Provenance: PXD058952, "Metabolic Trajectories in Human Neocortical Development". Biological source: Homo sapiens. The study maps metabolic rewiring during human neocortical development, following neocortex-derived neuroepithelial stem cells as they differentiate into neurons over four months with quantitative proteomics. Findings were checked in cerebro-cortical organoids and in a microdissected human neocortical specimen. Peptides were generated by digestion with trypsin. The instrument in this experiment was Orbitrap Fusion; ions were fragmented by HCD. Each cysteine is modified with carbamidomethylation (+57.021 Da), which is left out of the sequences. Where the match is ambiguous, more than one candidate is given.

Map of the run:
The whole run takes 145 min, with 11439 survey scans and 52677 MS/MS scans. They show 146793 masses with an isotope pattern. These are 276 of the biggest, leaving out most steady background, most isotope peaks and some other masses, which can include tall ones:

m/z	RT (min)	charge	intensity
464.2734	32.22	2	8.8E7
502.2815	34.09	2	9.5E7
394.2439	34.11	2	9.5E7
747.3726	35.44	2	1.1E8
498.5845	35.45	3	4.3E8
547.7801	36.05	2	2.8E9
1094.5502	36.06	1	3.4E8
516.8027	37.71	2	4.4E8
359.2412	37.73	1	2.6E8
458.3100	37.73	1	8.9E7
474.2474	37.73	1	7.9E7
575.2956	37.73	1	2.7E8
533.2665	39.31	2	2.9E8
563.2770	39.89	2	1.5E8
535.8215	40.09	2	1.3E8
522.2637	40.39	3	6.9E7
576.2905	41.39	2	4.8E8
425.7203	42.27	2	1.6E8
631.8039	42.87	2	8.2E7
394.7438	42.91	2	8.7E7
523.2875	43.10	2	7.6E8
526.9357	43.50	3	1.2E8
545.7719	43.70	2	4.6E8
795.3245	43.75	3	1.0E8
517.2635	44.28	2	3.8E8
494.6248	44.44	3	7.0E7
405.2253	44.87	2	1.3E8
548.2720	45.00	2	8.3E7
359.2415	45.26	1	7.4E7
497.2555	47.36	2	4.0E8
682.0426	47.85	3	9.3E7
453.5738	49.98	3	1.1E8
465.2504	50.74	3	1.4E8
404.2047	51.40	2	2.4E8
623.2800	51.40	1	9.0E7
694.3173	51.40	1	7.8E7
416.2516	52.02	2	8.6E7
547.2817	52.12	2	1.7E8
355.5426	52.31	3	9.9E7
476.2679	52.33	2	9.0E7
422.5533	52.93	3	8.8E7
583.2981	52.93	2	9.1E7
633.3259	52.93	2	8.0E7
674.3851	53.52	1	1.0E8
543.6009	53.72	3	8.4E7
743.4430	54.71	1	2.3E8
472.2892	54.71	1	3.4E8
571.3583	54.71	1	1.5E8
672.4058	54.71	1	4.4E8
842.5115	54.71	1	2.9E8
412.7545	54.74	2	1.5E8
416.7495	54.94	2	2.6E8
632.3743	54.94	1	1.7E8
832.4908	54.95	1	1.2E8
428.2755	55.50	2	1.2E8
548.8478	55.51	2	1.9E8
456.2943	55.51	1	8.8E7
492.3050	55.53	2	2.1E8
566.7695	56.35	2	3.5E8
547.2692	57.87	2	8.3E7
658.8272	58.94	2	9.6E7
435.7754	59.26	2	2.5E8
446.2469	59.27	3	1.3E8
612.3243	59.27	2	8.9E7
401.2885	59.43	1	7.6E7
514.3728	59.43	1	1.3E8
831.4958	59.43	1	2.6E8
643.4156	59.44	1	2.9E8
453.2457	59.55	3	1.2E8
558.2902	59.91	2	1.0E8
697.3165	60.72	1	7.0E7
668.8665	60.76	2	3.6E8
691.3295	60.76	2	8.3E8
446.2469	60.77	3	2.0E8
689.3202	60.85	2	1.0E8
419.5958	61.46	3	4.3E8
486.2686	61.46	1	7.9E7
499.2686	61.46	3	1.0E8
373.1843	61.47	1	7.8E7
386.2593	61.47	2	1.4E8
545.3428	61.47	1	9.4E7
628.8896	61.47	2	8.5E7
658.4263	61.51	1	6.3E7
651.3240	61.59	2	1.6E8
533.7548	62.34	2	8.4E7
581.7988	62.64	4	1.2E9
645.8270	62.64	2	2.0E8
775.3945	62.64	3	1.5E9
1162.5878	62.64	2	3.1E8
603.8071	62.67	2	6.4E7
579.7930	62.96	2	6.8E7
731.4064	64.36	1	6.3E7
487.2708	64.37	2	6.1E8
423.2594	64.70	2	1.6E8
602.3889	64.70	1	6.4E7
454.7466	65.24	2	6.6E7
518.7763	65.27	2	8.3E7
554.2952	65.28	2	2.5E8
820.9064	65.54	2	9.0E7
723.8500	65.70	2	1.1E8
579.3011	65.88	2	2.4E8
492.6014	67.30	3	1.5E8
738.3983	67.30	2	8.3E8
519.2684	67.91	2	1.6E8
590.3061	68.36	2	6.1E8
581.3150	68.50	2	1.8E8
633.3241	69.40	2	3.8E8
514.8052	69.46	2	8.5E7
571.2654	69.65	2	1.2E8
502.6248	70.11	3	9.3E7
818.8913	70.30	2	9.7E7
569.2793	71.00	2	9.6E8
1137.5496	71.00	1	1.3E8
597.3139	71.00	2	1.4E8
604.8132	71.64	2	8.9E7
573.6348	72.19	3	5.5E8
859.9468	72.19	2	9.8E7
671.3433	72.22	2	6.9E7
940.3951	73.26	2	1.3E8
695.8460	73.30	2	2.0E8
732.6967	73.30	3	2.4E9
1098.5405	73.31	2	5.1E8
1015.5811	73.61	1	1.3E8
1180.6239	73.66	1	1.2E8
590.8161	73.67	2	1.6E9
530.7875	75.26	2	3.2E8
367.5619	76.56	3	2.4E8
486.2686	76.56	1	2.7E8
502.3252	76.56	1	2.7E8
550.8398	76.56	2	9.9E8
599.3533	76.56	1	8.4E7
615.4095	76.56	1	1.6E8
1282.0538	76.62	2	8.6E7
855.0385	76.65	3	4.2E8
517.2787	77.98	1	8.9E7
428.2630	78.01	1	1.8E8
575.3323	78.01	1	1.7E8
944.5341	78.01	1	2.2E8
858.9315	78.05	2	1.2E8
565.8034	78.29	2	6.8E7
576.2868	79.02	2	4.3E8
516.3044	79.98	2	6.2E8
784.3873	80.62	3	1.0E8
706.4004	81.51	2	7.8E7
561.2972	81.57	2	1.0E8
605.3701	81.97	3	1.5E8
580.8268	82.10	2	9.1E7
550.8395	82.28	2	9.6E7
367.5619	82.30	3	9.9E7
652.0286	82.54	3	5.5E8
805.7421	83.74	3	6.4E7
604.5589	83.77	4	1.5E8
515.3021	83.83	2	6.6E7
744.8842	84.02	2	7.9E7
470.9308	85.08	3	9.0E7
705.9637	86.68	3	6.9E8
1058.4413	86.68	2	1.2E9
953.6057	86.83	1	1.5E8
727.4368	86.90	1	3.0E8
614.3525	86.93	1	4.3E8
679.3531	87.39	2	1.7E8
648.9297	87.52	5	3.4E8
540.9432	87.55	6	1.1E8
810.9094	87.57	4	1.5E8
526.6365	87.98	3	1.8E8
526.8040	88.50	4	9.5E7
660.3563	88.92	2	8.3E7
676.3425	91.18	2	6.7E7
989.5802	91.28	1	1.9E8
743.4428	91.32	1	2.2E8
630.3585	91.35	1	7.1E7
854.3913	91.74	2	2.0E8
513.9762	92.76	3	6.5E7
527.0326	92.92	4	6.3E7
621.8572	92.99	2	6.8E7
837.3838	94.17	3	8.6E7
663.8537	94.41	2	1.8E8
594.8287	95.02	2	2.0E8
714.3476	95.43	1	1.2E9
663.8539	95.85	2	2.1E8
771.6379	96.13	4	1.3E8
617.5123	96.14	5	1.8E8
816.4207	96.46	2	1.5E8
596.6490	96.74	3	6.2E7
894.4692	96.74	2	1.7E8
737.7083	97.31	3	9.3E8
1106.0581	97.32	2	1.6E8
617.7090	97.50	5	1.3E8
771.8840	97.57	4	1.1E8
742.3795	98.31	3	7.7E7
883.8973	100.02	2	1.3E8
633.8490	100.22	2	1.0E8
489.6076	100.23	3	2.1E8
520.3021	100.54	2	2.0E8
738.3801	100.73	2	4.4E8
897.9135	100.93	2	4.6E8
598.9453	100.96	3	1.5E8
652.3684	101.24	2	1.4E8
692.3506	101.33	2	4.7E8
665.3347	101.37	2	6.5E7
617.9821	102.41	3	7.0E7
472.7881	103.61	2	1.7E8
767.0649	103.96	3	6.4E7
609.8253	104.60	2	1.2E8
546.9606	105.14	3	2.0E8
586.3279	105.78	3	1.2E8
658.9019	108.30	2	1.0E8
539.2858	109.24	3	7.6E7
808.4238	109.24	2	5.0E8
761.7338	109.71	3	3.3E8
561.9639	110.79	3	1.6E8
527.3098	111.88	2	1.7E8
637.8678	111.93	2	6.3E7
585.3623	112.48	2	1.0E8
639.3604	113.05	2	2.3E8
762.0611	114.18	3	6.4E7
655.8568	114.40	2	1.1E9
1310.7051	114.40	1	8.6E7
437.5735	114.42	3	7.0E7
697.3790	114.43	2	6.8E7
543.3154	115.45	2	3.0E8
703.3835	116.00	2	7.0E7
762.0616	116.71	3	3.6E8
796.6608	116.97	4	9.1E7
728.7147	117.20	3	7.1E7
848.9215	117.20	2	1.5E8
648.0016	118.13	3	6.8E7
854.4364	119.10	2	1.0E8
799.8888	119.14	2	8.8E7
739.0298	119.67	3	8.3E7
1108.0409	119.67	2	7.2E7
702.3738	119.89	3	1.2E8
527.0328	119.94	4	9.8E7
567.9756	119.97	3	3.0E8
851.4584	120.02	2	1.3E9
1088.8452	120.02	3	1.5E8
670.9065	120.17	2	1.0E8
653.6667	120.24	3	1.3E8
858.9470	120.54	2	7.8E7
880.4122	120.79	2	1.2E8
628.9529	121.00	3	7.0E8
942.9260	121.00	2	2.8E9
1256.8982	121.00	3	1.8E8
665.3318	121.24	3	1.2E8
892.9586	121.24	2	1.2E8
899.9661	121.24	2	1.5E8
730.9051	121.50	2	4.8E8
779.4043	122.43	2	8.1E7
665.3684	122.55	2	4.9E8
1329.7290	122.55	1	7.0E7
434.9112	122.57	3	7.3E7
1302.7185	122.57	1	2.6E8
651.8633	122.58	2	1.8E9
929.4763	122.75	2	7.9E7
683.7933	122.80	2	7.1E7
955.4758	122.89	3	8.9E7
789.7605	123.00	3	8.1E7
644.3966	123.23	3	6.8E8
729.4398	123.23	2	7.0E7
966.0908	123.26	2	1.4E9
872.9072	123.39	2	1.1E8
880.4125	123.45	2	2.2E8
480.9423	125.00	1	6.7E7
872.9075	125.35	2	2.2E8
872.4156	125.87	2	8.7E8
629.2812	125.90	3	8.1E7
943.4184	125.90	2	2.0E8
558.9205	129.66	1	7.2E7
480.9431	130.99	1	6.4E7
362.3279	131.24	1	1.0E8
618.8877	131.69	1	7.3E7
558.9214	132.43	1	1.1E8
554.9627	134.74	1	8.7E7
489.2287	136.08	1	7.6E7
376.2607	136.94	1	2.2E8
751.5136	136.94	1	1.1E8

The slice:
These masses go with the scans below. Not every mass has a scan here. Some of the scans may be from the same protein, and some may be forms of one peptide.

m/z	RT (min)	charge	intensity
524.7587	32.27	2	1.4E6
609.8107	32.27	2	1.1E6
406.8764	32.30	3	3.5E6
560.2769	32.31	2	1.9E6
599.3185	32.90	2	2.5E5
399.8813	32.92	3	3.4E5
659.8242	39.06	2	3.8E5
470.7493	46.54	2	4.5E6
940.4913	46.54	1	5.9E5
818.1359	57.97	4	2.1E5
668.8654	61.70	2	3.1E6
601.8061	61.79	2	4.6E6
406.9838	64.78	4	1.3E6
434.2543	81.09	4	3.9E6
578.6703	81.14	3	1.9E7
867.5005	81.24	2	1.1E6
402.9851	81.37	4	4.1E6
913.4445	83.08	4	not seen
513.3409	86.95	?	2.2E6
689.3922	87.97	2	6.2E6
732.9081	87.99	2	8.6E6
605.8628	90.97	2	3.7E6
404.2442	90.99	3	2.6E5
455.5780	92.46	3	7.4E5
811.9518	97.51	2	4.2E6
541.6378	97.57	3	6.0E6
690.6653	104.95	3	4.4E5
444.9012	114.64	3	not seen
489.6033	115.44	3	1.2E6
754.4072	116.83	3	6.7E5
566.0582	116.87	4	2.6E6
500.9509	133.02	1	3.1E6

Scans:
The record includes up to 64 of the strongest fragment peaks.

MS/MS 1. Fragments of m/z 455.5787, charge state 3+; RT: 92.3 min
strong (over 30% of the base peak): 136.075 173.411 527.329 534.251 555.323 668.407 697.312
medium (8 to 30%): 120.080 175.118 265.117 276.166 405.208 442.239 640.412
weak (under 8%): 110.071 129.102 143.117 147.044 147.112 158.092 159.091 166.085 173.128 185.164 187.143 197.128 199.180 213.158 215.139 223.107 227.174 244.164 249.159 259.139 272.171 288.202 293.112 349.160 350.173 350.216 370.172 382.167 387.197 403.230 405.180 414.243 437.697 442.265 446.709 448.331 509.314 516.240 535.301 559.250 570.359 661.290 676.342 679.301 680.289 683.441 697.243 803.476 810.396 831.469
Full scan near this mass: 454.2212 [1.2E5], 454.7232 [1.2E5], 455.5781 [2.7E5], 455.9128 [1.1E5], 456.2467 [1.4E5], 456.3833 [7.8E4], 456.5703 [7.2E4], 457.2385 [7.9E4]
Peptide: [Formyl]-RISGLIYEETR [about even]; RIS[Formyl]GLIYEETR [less likely]
Localization is not certain.
Protein: Histone H4 (H4C1, P62805), if the peptide is right
Matched peaks for the first candidate: 175.118 (y1), 276.166 (y2), 405.208 (y3), 534.251 (y4), 697.312 (y5), 349.160 (y5^2), 810.396 (y6), 442.239 (b4), 555.323 (b5), 668.407 (b6), 831.469 (b7), 158.092 (y1-17), 259.139 (y2-17), 387.197 (y3-18), 516.240 (y4-18), 679.301 (y5-18), 680.289 (y5-17), 414.243 (a4), 527.329 (a5), 640.412 (a6), 803.476 (a7), 199.180 (internal-LI-28), 227.174 (internal-LI), 265.117 (internal-YE-28), 293.112 (internal-YE), 136.075 (Imm-Y)

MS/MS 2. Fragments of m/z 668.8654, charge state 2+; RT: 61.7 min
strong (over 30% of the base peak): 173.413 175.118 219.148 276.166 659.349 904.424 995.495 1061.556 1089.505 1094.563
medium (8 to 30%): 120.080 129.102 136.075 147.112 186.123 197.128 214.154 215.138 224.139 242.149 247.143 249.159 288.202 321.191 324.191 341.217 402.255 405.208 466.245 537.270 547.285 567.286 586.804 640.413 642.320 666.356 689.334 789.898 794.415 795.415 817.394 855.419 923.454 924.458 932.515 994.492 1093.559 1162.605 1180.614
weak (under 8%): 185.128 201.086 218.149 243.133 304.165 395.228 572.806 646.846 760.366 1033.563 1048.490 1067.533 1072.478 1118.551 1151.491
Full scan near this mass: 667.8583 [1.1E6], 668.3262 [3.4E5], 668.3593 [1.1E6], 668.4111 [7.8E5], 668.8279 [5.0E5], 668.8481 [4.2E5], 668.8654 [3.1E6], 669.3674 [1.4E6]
Peptide: RISGLIYEETR [almost certain]
Protein: Histone H4 (H4C1, P62805)
Matched peaks: 175.118 (y1), 276.166 (y2), 405.208 (y3), 1067.533 (y9), 1180.614 (y10), 640.413 (b6), 932.515 (b8), 1061.556 (b9), 1162.605 (b10), 572.806 (b10-18^2), 1033.563 (a9), 136.075 (Imm-Y)
Probably mixed in: QLVAEQVTYQR (2+, m/z 667.86): 242.149 (b2), 341.217 (b3), 567.286 (y4), 666.356 (y5), 794.415 (y6), 923.454 (y7), 994.492 (y8), 1093.559 (y9)

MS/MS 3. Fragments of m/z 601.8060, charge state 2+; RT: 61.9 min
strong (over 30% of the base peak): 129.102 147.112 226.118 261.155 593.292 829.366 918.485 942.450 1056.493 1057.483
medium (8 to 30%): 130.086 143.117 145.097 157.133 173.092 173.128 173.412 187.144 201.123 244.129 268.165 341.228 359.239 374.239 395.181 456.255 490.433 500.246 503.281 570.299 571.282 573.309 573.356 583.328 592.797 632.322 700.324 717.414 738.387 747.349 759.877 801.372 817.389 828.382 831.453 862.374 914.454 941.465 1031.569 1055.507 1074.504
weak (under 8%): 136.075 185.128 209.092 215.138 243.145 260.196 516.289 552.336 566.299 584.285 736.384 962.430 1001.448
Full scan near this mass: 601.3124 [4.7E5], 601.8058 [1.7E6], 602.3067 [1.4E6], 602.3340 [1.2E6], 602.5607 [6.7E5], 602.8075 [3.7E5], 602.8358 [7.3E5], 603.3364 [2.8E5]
Peptide: GERLDELQDK [highly likely]
Protein: Vesicle-associated membrane protein 4 (VAMP4, O75379)
Matched peaks: 147.112 (y1), 503.281 (y4), 632.322 (y5), 747.349 (y6), 456.255 (b4), 571.282 (b5), 700.324 (b6), 941.465 (b8), 1056.493 (b9), 129.102 (y1-18), 130.086 (y1-17), 244.129 (y2-18), 592.797 (precursor-18^2), 593.292 (precursor-17^2)

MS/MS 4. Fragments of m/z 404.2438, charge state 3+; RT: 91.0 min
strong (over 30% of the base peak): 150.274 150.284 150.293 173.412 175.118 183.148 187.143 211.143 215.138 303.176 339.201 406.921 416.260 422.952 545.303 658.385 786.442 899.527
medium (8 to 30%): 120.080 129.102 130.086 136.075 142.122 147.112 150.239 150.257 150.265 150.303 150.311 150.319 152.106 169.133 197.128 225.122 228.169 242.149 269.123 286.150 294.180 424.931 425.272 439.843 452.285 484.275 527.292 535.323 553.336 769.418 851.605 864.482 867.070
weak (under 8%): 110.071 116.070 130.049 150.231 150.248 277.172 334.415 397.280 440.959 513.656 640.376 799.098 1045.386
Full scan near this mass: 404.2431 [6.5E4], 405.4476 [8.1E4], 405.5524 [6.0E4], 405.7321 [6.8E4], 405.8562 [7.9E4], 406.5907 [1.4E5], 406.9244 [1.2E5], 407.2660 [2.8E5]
Peptide: LTPLQLEIQR [almost certain]
Protein: Cell cycle and apoptosis regulator protein 2 (CCAR2, Q8N163)
Matched peaks: 175.118 (y1), 303.176 (y2), 416.260 (y3), 545.303 (y4), 658.385 (y5), 786.442 (y6), 899.527 (y7), 215.138 (b2), 425.272 (b4), 553.336 (b5), 286.150 (y2-17), 527.292 (y4-18), 640.376 (y5-18), 769.418 (y6-17), 197.128 (b2-18), 294.180 (b3-18), 535.323 (b5-18), 187.143 (a2), 397.280 (a4), 339.201 (internal-PLQ), 452.285 (internal-PLQL), 484.275 (internal-LQLE)

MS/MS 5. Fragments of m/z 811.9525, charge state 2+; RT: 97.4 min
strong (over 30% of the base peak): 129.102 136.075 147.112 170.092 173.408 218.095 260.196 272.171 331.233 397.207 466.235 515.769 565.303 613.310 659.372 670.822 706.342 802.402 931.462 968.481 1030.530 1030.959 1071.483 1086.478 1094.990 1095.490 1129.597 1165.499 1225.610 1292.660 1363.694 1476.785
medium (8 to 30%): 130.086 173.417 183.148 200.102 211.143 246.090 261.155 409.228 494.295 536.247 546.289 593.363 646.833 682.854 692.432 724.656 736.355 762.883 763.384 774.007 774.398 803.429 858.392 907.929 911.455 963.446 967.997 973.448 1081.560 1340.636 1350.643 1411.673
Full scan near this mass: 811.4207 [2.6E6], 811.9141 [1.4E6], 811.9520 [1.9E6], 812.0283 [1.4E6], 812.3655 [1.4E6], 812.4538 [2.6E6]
Peptide: not identified

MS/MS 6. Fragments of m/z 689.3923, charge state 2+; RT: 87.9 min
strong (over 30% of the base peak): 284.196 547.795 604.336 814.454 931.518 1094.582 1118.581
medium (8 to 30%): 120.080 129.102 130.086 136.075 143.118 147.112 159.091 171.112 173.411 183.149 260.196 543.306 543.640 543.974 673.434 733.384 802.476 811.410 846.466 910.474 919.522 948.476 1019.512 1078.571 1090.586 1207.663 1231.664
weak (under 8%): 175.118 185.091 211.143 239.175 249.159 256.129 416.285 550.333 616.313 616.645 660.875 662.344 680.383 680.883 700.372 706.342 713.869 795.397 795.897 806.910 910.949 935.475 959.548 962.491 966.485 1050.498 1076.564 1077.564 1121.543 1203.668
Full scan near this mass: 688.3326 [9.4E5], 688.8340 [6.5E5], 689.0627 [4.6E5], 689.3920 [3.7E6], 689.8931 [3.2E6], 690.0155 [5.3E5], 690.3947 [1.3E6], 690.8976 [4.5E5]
Peptide: GLIYEETRGVLK [almost certain]
Protein: Histone H4 (H4C1, P62805)
Matched peaks: 147.112 (y1), 260.196 (y2), 416.285 (y4), 673.434 (y6), 802.476 (y7), 931.518 (y8), 1094.582 (y9), 547.795 (y9^2), 1207.663 (y10), 604.336 (y10^2), 660.875 (y11^2), 171.112 (b2), 284.196 (b3), 962.491 (b8), 1019.512 (b9), 1118.581 (b10), 1231.664 (b11), 129.102 (y1-18), 130.086 (y1-17), 1076.564 (y9-18), 1077.564 (y9-17), 143.118 (a2), 1090.586 (a10), 1203.668 (a11), 680.383 (precursor-18^2), 136.075 (Imm-Y), 680.883 (precursor-18^2 M+1)

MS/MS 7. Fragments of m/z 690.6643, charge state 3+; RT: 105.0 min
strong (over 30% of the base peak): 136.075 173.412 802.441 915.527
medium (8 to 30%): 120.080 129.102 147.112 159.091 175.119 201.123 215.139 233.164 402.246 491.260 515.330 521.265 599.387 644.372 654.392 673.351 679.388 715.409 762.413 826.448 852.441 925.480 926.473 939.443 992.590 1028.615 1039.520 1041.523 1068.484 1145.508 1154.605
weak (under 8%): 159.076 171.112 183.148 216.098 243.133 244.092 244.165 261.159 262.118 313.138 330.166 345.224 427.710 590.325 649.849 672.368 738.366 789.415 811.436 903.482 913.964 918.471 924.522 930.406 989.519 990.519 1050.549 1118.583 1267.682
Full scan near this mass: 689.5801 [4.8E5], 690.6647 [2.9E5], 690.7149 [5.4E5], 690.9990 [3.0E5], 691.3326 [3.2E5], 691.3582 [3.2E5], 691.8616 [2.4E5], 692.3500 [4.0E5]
Peptide: LFTAHN[Deamidated]NMTNYATVWASK [about even]; LFTAHNN[Deamidated]MTNYATVWASK [about even]
Localization is not certain.
Protein: ATP-dependent RNA helicase A (DHX9, Q08211)
Matched peaks for the first candidate: 147.112 (y1), 491.260 (y4), 590.325 (y5), 762.413 (y7), 925.480 (y8), 1039.520 (y9), 261.159 (b2), 930.406 (b8), 1145.508 (b10), 129.102 (y1-18), 233.164 (a2), 120.080 (Imm-F), 136.075 (Imm-Y), 159.091 (Imm-W)

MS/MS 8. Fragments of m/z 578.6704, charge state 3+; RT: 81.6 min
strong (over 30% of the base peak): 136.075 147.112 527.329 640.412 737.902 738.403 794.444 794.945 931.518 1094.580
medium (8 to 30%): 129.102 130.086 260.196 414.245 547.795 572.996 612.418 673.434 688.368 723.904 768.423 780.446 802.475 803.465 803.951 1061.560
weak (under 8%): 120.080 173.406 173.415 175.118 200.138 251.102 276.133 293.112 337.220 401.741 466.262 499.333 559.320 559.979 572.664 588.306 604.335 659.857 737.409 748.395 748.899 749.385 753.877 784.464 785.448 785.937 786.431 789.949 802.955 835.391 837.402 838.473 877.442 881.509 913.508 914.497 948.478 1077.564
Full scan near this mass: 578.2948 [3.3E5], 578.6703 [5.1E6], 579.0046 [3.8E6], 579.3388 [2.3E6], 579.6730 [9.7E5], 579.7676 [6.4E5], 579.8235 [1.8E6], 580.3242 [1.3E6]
Relative to scan 6, this peptide measures about 356.22 Da heavier. Shared peaks include scan 6's y1, y2, y6, y7, y8, y9, y9^2 and y10^2. Shifted by that mass: scan 6's b2 to 527.329 (b5 here), b3 to 640.412 (b6 here).
Peptide: RISGLIYEETRGVLK [almost certain]
Protein: Histone H4 (H4C1, P62805)
Matched peaks: 147.112 (y1), 260.196 (y2), 673.434 (y6), 337.220 (y6^2), 802.475 (y7), 401.741 (y7^2), 931.518 (y8), 466.262 (y8^2), 1094.580 (y9), 547.795 (y9^2), 604.335 (y10^2), 414.245 (b4), 527.329 (b5), 640.412 (b6), 1061.560 (b9), 659.857 (b11^2), 688.368 (b12^2), 737.902 (b13^2), 794.444 (b14^2), 129.102 (y1-18), 130.086 (y1-17), 784.464 (y7-18), 785.448 (y7-17), 913.508 (y8-18), 1077.564 (y9-17), 723.904 (y13-18^2), 780.446 (y14-18^2), 785.937 (b14-17^2), 499.333 (a5), 612.418 (a6), 572.664 (precursor-18^3), 572.996 (precursor-17^3), 293.112 (internal-YE), 136.075 (Imm-Y), 738.403 (b13^2 M+1), 794.945 (b14^2 M+1)

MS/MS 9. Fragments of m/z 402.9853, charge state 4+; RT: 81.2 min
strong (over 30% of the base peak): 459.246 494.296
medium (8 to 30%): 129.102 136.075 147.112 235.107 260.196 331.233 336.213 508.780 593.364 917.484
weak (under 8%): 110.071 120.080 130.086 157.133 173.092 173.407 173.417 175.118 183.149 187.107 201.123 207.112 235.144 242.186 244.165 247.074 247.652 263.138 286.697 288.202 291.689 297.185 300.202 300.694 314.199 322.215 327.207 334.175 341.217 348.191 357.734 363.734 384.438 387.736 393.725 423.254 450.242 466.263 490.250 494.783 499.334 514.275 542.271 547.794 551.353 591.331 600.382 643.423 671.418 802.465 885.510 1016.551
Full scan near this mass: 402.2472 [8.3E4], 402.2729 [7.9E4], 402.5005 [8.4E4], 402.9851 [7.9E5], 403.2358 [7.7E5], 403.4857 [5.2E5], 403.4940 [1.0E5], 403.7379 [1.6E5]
Peptide: RK[Methyl]TVTAMDVVYALK [more likely than not]; R[Methyl]KTVTAMDVVYALK [less likely]
Localization is not certain.
Protein: Histone H4 (H4C1, P62805)
Matched peaks for the first candidate: 147.112 (y1), 260.196 (y2), 331.233 (y3), 494.296 (y4), 247.652 (y4^2), 593.364 (y5), 297.185 (y5^2), 499.334 (b4), 600.382 (b5), 300.694 (b5^2), 671.418 (b6), 336.213 (b6^2), 802.465 (b7), 917.484 (b8), 459.246 (b8^2), 1016.551 (b9), 508.780 (b9^2), 129.102 (y1-18), 130.086 (y1-17), 242.186 (y2-18), 291.689 (b5-18^2), 327.207 (b6-18^2), 450.242 (b8-18^2), 643.423 (a6), 173.092 (internal-TA), 201.123 (internal-TV), 207.112 (internal-YA-28), 235.107 (internal-YA), 235.144 (internal-VY-28), 244.165 (internal-K[Methyl]T), 247.074 (internal-MD), 263.138 (internal-VY), 334.175 (internal-VYA), 348.191 (internal-YAL), 136.075 (Imm-Y)

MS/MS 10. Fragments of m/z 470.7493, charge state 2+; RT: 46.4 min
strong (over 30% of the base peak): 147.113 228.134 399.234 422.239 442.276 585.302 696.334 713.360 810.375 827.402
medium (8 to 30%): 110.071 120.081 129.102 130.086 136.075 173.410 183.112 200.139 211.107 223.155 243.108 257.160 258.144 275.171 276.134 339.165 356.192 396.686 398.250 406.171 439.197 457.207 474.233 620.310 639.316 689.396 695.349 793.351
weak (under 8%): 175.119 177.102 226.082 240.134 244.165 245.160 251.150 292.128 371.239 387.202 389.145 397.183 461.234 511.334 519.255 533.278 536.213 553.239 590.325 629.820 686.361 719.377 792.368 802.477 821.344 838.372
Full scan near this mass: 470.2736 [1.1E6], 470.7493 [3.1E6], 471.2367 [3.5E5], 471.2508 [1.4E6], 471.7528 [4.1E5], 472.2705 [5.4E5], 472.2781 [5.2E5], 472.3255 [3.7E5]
Peptide: LNQYFQK [almost certain]
Protein: ATP-dependent RNA helicase A (DHX9, Q08211)
Matched peaks: 147.113 (y1), 275.171 (y2), 422.239 (y3), 585.302 (y4), 713.360 (y5), 827.402 (y6), 228.134 (b2), 356.192 (b3), 519.255 (b4), 129.102 (y1-18), 130.086 (y1-17), 257.160 (y2-18), 258.144 (y2-17), 696.334 (y5-17), 810.375 (y6-17), 211.107 (b2-17), 339.165 (b3-17), 200.139 (a2), 243.108 (internal-NQ), 276.134 (internal-FQ), 292.128 (internal-QY), 406.171 (internal-NQY), 439.197 (internal-QYF), 553.239 (internal-NQYF), 120.081 (Imm-F), 136.075 (Imm-Y)

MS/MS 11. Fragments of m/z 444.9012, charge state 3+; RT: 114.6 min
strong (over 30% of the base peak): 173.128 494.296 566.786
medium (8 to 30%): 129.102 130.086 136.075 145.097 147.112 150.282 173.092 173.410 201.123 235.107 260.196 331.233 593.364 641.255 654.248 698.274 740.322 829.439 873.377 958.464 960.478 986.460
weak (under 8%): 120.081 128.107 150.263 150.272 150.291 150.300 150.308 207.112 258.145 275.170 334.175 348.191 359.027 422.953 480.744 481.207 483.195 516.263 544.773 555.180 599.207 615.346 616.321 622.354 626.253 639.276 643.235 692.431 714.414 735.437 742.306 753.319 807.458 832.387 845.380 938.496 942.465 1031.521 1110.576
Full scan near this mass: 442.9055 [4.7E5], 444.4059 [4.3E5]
Peptide: TVTAMDVVYALK with a sodium ion in place of a proton (+21.982 Da) (unlocalised) [highly likely]
Protein: Histone H4 (H4C1, P62805)
Matched peaks: 147.112 (y1), 260.196 (y2), 331.233 (y3), 494.296 (y4), 593.364 (y5), 692.431 (y6), 829.439 (y7), 960.478 (y8), 480.744 (y8^2), 1031.521 (y9), 516.263 (y9^2), 566.786 (y10^2), 616.321 (y11^2), 201.123 (b2), 641.255 (b6), 740.322 (b7), 129.102 (y1-18), 130.086 (y1-17), 942.465 (y8-18), 173.128 (a2), 145.097 (internal-TA-28), 173.092 (internal-TA), 207.112 (internal-YA-28), 235.107 (internal-YA), 334.175 (internal-VYA), 348.191 (internal-YAL), 136.075 (Imm-Y)

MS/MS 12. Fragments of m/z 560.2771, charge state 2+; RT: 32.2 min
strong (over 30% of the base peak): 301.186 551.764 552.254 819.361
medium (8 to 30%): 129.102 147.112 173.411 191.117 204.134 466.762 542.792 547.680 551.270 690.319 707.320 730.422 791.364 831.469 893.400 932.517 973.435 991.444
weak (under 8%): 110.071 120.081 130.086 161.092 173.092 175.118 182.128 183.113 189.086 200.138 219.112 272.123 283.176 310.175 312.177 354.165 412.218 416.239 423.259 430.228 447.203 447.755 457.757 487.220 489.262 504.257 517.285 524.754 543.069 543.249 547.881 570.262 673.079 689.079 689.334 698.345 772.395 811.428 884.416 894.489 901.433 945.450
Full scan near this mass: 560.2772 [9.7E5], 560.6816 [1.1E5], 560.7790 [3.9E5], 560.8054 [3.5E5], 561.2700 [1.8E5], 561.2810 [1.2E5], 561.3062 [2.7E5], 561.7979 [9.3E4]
Peptide: AFERGEEPGK [almost certain]
Protein: ATP-dependent RNA helicase A (DHX9, Q08211)
Matched peaks: 147.112 (y1), 204.134 (y2), 301.186 (y3), 430.228 (y4), 772.395 (y7), 901.433 (y8), 524.754 (y9^2), 219.112 (b2), 504.257 (b4), 690.319 (b6), 819.361 (b7), 973.435 (b9), 487.220 (b9^2), 129.102 (y1-18), 130.086 (y1-17), 283.176 (y3-18), 412.218 (y4-18), 884.416 (y8-17), 191.117 (a2), 791.364 (a7), 551.270 (precursor-18^2), 551.764 (precursor-17^2), 120.081 (Imm-F)

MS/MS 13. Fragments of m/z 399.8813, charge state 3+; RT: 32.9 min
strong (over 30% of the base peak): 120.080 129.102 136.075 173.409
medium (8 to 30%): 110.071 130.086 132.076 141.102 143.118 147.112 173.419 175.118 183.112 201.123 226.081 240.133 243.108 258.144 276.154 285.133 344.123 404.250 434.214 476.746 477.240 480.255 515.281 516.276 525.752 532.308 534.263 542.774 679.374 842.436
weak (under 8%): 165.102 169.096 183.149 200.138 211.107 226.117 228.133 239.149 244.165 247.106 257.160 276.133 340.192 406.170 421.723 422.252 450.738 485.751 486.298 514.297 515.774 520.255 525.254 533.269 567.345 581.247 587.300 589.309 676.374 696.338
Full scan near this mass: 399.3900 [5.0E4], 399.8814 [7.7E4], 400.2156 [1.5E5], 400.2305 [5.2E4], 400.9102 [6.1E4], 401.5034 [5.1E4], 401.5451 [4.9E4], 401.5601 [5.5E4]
Compared with scan 10, the neutral mass is about 257.14 Da heavier. Shared peaks include scan 10's b2 and y1. Moved by the same mass: that scan's y2 to 532.308 (y4 here), y3 to 679.374 (y5 here), y4 to 842.436 (y6 here).
Peptide: LNQYFQKEK [almost certain]
Protein: ATP-dependent RNA helicase A (DHX9, Q08211)
Matched peaks: 147.112 (y1), 276.154 (y2), 404.250 (y3), 532.308 (y4), 679.374 (y5), 340.192 (y5^2), 842.436 (y6), 421.723 (y6^2), 485.751 (y7^2), 542.774 (y8^2), 228.133 (b2), 129.102 (y1-18), 130.086 (y1-17), 258.144 (y2-18), 514.297 (y4-18), 515.281 (y4-17), 476.746 (y7-18^2), 477.240 (y7-17^2), 534.263 (y8-17^2), 211.107 (b2-17), 200.138 (a2), 406.170 (internal-NQY), 533.269 (internal-FQKE), 120.080 (Imm-F), 136.075 (Imm-Y)

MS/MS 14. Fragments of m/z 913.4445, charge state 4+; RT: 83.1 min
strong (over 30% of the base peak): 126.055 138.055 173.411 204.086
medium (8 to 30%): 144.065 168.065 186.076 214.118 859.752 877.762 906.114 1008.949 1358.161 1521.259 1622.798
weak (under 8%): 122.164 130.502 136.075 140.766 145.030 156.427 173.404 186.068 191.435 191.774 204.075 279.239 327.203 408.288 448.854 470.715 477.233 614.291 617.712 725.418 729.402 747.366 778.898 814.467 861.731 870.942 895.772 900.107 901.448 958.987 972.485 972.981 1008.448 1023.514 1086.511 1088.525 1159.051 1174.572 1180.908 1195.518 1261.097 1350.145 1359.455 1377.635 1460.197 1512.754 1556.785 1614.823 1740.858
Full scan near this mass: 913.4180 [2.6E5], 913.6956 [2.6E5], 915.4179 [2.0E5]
Peptide: no reliable match

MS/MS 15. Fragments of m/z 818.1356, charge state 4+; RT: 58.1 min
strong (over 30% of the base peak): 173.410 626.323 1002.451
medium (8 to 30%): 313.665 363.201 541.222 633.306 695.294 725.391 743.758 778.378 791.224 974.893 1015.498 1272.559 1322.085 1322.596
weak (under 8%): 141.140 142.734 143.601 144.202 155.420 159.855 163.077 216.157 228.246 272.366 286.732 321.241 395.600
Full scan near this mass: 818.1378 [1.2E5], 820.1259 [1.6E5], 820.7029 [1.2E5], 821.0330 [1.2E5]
Peptide: AAREPEEPSQDAPRDPAGEPAGGEEVPAPADR via the M+1 peak [about even]
Protein: APC membrane recruitment protein 2 (AMER2, Q8N7J2), if the peptide is right
Matched peaks: 626.323 (y6), 313.665 (y6^2), 725.391 (y7), 363.201 (y7^2), 633.306 (y13^2), 1002.451 (b19^2), 1272.559 (b25^2), 1322.085 (b26^2), 541.222 (internal-PAGGEE), 1322.596 (b26^2 M+1)

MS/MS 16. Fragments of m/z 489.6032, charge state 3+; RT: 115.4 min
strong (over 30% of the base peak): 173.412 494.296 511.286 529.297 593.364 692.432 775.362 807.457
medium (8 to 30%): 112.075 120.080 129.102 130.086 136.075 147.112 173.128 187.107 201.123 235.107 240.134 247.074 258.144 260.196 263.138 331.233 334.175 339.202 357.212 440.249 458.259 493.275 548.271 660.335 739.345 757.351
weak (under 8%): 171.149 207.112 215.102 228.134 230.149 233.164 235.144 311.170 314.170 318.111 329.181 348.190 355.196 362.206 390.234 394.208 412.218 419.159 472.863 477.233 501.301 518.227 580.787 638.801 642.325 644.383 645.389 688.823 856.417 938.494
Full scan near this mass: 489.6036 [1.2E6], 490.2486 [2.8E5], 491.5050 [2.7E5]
Compared with scan 11, the neutral mass is about 134.11 Da heavier. The peaks in common include that scan's y1, y2, y3, y4, y5 and y6. Moved by the same mass: that scan's b6 to 775.362 (b7 here).
Peptide: [Formyl]-KTVTAMDVVYALK [highly likely]
Protein: Histone H4 (H4C1, P62805)
Matched peaks: 147.112 (y1), 260.196 (y2), 331.233 (y3), 494.296 (y4), 593.364 (y5), 692.432 (y6), 807.457 (y7), 938.494 (y8), 258.144 (b2), 357.212 (b3), 458.259 (b4), 529.297 (b5), 660.335 (b6), 775.362 (b7), 130.086 (y1-17), 240.134 (b2-18), 339.202 (b3-18), 440.249 (b4-18), 511.286 (b5-18), 642.325 (b6-18), 757.351 (b7-18), 856.417 (b8-18), 129.102 (a1), 230.149 (a2), 501.301 (a5), 173.128 (internal-TV-28), 187.107 (internal-DV-28), 201.123 (internal-TV), 207.112 (internal-YA-28), 215.102 (internal-DV), 235.107 (internal-YA), 235.144 (internal-VY-28), 247.074 (internal-MD), 263.138 (internal-VY), 314.170 (internal-DVV), 318.111 (internal-AMD), 334.175 (internal-VYA), 348.190 (internal-YAL), 362.206 (internal-VVY), 419.159 (internal-TAMD), 477.233 (internal-DVVY), 136.075 (Imm-Y)

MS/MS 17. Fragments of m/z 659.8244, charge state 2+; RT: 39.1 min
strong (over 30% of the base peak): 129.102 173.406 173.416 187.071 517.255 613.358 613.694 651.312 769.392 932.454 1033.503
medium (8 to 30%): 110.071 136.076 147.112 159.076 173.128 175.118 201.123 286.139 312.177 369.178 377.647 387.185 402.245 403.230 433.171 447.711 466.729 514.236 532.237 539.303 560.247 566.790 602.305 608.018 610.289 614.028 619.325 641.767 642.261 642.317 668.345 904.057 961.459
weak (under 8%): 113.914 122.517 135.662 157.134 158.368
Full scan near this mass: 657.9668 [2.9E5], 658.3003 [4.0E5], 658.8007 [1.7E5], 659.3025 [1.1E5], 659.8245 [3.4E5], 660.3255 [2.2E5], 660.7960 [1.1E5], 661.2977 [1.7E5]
Peptide: DAVTYTEHAK[Formyl]R [highly likely]
Protein: Histone H4 (H4C1, P62805)
Matched peaks: 175.118 (y1), 402.245 (y3), 539.303 (y4), 668.345 (y5), 769.392 (y6), 932.454 (y7), 466.729 (y7^2), 1033.503 (y8), 517.255 (y8^2), 566.790 (y9^2), 602.305 (y10^2), 187.071 (b2), 286.139 (b3), 387.185 (b4), 369.178 (b4-18), 532.237 (b5-18), 159.076 (a2), 651.312 (precursor-17^2), 173.128 (internal-VT-28), 201.123 (internal-VT), 110.071 (Imm-H), 136.076 (Imm-Y)

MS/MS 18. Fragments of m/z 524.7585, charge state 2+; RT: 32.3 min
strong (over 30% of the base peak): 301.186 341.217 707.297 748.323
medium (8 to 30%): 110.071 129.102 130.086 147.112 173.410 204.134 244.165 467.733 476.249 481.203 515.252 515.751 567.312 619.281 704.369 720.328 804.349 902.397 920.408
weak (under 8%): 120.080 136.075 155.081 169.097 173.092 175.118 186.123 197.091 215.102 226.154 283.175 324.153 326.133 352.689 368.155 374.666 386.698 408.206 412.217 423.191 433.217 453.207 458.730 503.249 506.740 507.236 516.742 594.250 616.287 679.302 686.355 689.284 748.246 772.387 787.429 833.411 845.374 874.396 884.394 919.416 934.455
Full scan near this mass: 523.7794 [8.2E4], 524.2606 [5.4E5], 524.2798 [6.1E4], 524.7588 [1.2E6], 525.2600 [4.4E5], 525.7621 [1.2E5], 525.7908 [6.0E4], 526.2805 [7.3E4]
Relative to scan 12, the neutral mass is about 71.04 Da lighter. Recurring here: scan 12's y1, y2, y3 and y7. Shifted by that mass: scan 12's b4 to 433.217 (b3 here), b6 to 619.281 (b5 here), b7 to 748.323 (b6 here), b9 to 902.397 (b8 here).
Peptide: FERGEEPGK [almost certain]
Protein: ATP-dependent RNA helicase A (DHX9, Q08211)
Matched peaks: 147.112 (y1), 204.134 (y2), 301.186 (y3), 616.287 (y6), 772.387 (y7), 386.698 (y7^2), 433.217 (b3), 619.281 (b5), 748.323 (b6), 374.666 (b6^2), 845.374 (b7), 423.191 (b7^2), 902.397 (b8), 129.102 (y1-18), 130.086 (y1-17), 186.123 (y2-18), 283.175 (y3-18), 412.217 (y4-18), 884.394 (b8-18), 720.328 (a6), 874.396 (a8), 515.751 (precursor-18^2), 120.080 (Imm-F)

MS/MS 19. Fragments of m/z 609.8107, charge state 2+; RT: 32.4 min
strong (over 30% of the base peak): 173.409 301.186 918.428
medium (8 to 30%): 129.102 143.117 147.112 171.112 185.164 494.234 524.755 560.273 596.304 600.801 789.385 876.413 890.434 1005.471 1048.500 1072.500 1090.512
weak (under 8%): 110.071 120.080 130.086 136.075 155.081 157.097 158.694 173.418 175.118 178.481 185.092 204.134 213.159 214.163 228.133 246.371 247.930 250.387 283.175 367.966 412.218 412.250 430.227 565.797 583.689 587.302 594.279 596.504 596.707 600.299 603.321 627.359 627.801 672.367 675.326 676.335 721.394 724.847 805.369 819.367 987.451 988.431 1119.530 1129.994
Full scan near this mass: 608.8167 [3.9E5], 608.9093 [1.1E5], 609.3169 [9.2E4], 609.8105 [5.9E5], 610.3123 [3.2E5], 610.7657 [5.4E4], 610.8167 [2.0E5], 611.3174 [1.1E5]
Compared with scan 12, the neutral mass is about 99.07 Da heavier. Shared peaks include scan 12's y1, y2, y3, y4 and y9^2. Moved by the same mass: that scan's b4 to 603.321 (b5 here), b6 to 789.385 (b7 here), b7 to 918.428 (b8 here), b9 to 1072.500 (b10 here).
Peptide: VAFERGEEPGK [almost certain]
Protein: ATP-dependent RNA helicase A (DHX9, Q08211)
Matched peaks: 147.112 (y1), 204.134 (y2), 301.186 (y3), 430.227 (y4), 1048.500 (y9), 524.755 (y9^2), 1119.530 (y10), 560.273 (y10^2), 171.112 (b2), 603.321 (b5), 789.385 (b7), 918.428 (b8), 1072.500 (b10), 129.102 (y1-18), 130.086 (y1-17), 283.175 (y3-18), 412.218 (y4-18), 143.117 (a2), 890.434 (a8), 600.801 (precursor-18^2), 155.081 (internal-PG), 120.080 (Imm-F)

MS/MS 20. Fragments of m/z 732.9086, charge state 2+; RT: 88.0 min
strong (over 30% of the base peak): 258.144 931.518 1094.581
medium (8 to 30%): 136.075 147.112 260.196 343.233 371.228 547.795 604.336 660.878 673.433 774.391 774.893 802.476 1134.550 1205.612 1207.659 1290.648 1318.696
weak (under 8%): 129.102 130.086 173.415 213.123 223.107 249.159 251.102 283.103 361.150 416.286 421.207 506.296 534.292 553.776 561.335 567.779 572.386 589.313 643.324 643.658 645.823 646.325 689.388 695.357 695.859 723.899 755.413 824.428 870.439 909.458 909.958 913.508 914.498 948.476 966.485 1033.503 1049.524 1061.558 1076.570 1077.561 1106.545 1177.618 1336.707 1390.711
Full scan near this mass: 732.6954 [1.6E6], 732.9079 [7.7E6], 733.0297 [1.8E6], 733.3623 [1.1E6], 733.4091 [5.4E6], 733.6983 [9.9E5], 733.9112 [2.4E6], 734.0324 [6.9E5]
Relative to scan 6, this peptide measures about 87.03 Da heavier. The two peak together, so the shorter may have broken off the longer in the ion source. Shared peaks include scan 6's y6, y7, y8, y9, y9^2, y10, y10^2 and y11^2. Moved by the same mass: scan 6's b2 to 258.144 (b3 here), b3 to 371.228 (b4 here), b8 to 1049.524 (b9 here), b9 to 1106.545 (b10 here), b10 to 1205.612 (b11 here).
Peptide: SGLIYEETRGVLK [almost certain]
Protein: Histone H4 (H4C1, P62805)
Matched peaks: 147.112 (y1), 260.196 (y2), 416.286 (y4), 572.386 (y5), 673.433 (y6), 802.476 (y7), 931.518 (y8), 1094.581 (y9), 547.795 (y9^2), 1207.659 (y10), 604.336 (y10^2), 660.878 (y11^2), 689.388 (y12^2), 258.144 (b3), 371.228 (b4), 534.292 (b5), 1049.524 (b9), 1106.545 (b10), 553.776 (b10^2), 1205.612 (b11), 1318.696 (b12), 129.102 (y1-18), 130.086 (y1-17), 913.508 (y8-18), 914.498 (y8-17), 1076.570 (y9-18), 1077.561 (y9-17), 343.233 (a4), 506.296 (a5), 1177.618 (a11), 723.899 (precursor-18^2), 136.075 (Imm-Y)

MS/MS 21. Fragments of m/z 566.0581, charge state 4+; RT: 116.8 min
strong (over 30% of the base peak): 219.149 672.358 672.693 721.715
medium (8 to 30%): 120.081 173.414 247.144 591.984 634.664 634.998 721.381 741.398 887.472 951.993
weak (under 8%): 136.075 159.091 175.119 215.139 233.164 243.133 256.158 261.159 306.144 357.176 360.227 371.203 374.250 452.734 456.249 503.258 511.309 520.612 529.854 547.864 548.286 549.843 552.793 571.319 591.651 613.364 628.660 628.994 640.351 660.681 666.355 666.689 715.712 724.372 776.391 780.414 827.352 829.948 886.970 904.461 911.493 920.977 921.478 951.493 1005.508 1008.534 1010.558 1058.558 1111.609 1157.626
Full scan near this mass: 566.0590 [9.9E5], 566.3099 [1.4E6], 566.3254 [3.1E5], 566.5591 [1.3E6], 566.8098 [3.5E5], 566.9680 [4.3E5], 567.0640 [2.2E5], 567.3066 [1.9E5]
Peptide: VFLENVIRDAVTYTEHAKR [almost certain]
Protein: Histone H4 (H4C1, P62805)
Matched peaks: 175.119 (y1), 374.250 (y3), 511.309 (y4), 256.158 (y4^2), 640.351 (y5), 741.398 (y6), 371.203 (y6^2), 904.461 (y7), 452.734 (y7^2), 1005.508 (y8), 503.258 (y8^2), 552.793 (y9^2), 780.414 (y13^2), 520.612 (y13^3), 829.948 (y14^2), 886.970 (y15^2), 591.651 (y15^3), 951.493 (y16^2), 634.664 (y16^3), 672.358 (y17^3), 721.381 (y18^3), 247.144 (b2), 360.227 (b3), 1157.626 (b10), 724.372 (y6-17), 219.149 (a2), 215.139 (internal-LE-28), 233.164 (internal-FL-28), 243.133 (internal-LE), 261.159 (internal-FL), 357.176 (internal-LEN), 120.081 (Imm-F), 136.075 (Imm-Y), 591.984 (y15^3 M+1), 634.998 (y16^3 M+1), 672.693 (y17^3 M+1), 721.715 (y18^3 M+1), 887.472 (y15^2 M+1), 951.993 (y16^2 M+1)

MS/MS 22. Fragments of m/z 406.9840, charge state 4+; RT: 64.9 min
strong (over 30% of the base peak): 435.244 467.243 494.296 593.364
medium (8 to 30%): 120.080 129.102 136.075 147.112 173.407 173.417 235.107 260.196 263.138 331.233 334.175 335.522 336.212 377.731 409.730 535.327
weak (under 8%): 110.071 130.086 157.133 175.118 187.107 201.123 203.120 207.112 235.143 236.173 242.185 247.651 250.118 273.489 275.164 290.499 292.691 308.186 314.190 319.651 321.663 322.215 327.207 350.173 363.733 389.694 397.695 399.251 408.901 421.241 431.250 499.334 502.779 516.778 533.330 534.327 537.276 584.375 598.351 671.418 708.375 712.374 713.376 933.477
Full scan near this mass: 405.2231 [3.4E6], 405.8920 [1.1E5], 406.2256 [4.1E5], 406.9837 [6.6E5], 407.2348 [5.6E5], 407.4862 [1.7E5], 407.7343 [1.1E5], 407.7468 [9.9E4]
Relative to scan 16, this peptide measures about 158.12 Da heavier. The peaks in common include that scan's y1, y2, y3, y4 and y5. Shifted by that mass: scan 16's b7 to 933.477 (b8 here).
Peptide: RK[Methyl]TVTAM[Oxidation]DVVYALK [more likely than not]; R[Methyl]KTVTAM[Oxidation]DVVYALK [less likely]
Localization is not certain.
Protein: Histone H4 (H4C1, P62805)
Matched peaks for the first candidate: 147.112 (y1), 260.196 (y2), 331.233 (y3), 494.296 (y4), 247.651 (y4^2), 593.364 (y5), 499.334 (b4), 671.418 (b6), 336.212 (b6^2), 409.730 (b7^2), 273.489 (b7^3), 933.477 (b8), 467.243 (b8^2), 516.778 (b9^2), 129.102 (y1-18), 130.086 (y1-17), 242.185 (y2-18), 327.207 (b6-18^2), 201.123 (internal-TV), 207.112 (internal-YA-28), 235.107 (internal-YA), 235.143 (internal-VY-28), 263.138 (internal-VY), 334.175 (internal-VYA), 136.075 (Imm-Y)

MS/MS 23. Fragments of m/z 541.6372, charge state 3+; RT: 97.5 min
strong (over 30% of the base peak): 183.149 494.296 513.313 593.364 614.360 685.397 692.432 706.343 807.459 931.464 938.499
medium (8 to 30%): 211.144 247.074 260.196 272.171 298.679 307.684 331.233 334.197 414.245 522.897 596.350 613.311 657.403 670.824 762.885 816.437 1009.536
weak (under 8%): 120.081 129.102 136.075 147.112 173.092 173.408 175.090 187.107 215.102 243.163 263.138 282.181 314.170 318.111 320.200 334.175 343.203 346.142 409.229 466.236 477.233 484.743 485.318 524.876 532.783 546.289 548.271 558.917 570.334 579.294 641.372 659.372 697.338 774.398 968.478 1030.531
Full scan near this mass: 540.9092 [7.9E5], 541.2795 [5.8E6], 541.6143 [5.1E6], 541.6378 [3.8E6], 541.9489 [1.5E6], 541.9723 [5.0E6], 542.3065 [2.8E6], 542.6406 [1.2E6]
Against scan 16, this peptide measures about 156.10 Da heavier. Shared peaks include scan 16's y1, y2, y3, y4, y5, y6, y7 and y8. Moved by the same mass: that scan's b2 to 414.245 (b3 here), b3 to 513.313 (b4 here), b4 to 614.360 (b5 here), b5 to 685.397 (b6 here), b6 to 816.437 (b7 here).
Peptide: RK[Formyl]TVTAMDVVYALK [highly likely]
Protein: Histone H4 (H4C1, P62805)
Matched peaks: 147.112 (y1), 260.196 (y2), 331.233 (y3), 494.296 (y4), 593.364 (y5), 692.432 (y6), 807.459 (y7), 938.499 (y8), 1009.536 (y9), 414.245 (b3), 513.313 (b4), 614.360 (b5), 307.684 (b5^2), 685.397 (b6), 343.203 (b6^2), 816.437 (b7), 931.464 (b8), 466.236 (b8^2), 1030.531 (b9), 129.102 (y1-18), 596.350 (b5-18), 298.679 (b5-18^2), 334.197 (b6-18^2), 485.318 (a4), 657.403 (a6), 173.092 (internal-TA), 187.107 (internal-DV-28), 215.102 (internal-DV), 247.074 (internal-MD), 263.138 (internal-VY), 314.170 (internal-DVV), 318.111 (internal-AMD), 334.175 (internal-VYA), 346.142 (internal-MDV), 477.233 (internal-DVVY), 136.075 (Imm-Y)

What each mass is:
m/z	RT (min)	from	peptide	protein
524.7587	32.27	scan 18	FERGEEPGK	DHX9
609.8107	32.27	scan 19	VAFERGEEPGK	DHX9
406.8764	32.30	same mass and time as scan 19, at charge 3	VAFERGEEPGK	DHX9
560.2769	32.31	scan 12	AFERGEEPGK	DHX9
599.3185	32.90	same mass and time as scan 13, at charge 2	LNQYFQKEK	DHX9
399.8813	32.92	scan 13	LNQYFQKEK	DHX9
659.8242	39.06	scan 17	DAVTYTEHAK[Formyl]R	H4C1
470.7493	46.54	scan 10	LNQYFQK	DHX9
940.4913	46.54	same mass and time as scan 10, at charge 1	LNQYFQK	DHX9
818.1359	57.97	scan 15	AAREPEEPSQDAPRDPAGEPAGGEEVPAPADR via the M+1 peak (uncertain)	AMER2, if the peptide is right
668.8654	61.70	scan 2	RISGLIYEETR	H4C1
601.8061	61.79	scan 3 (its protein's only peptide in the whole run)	GERLDELQDK	VAMP4 (rests on one peptide)
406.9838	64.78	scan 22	RK[Methyl]TVTAM[Oxidation]DVVYALK (site uncertain)	H4C1
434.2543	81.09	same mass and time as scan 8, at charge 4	RISGLIYEETRGVLK	H4C1
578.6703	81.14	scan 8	RISGLIYEETRGVLK	H4C1
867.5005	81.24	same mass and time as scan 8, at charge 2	RISGLIYEETRGVLK	H4C1
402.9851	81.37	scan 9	RK[Methyl]TVTAMDVVYALK (site uncertain)	H4C1
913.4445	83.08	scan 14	unknown	-
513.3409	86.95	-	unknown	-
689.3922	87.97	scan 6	GLIYEETRGVLK	H4C1
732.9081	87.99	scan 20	SGLIYEETRGVLK	H4C1
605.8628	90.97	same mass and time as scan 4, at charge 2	LTPLQLEIQR	CCAR2
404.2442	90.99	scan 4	LTPLQLEIQR	CCAR2
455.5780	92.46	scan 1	[Formyl]-RISGLIYEETR (uncertain)	H4C1, if the peptide is right
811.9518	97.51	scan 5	unknown	-
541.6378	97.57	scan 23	RK[Formyl]TVTAMDVVYALK	H4C1
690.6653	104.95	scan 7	LFTAHN[Deamidated]NMTNYATVWASK (site uncertain)	DHX9
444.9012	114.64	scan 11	TVTAMDVVYALK, carrying a sodium ion in place of a proton (+21.982 Da) at an undetermined site	H4C1
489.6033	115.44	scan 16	[Formyl]-KTVTAMDVVYALK	H4C1
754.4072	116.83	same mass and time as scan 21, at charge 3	VFLENVIRDAVTYTEHAKR	H4C1
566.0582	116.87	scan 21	VFLENVIRDAVTYTEHAKR	H4C1
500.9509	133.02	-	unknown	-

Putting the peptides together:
- Scans 2, 6, 8, 9, 11, 16, 17, 20, 21, 22 and 23: 9 peptides of Histone H4 (H4C1, P62805). These scans cover residues 46-92 of its 103 residues. Scan 1 may belong here too.
- Scans 7, 10, 12, 13, 18 and 19: 6 peptides of ATP-dependent RNA helicase A (DHX9, Q08211). These scans cover residues 185-193, 457-467 and 738-755 of its 1270 residues.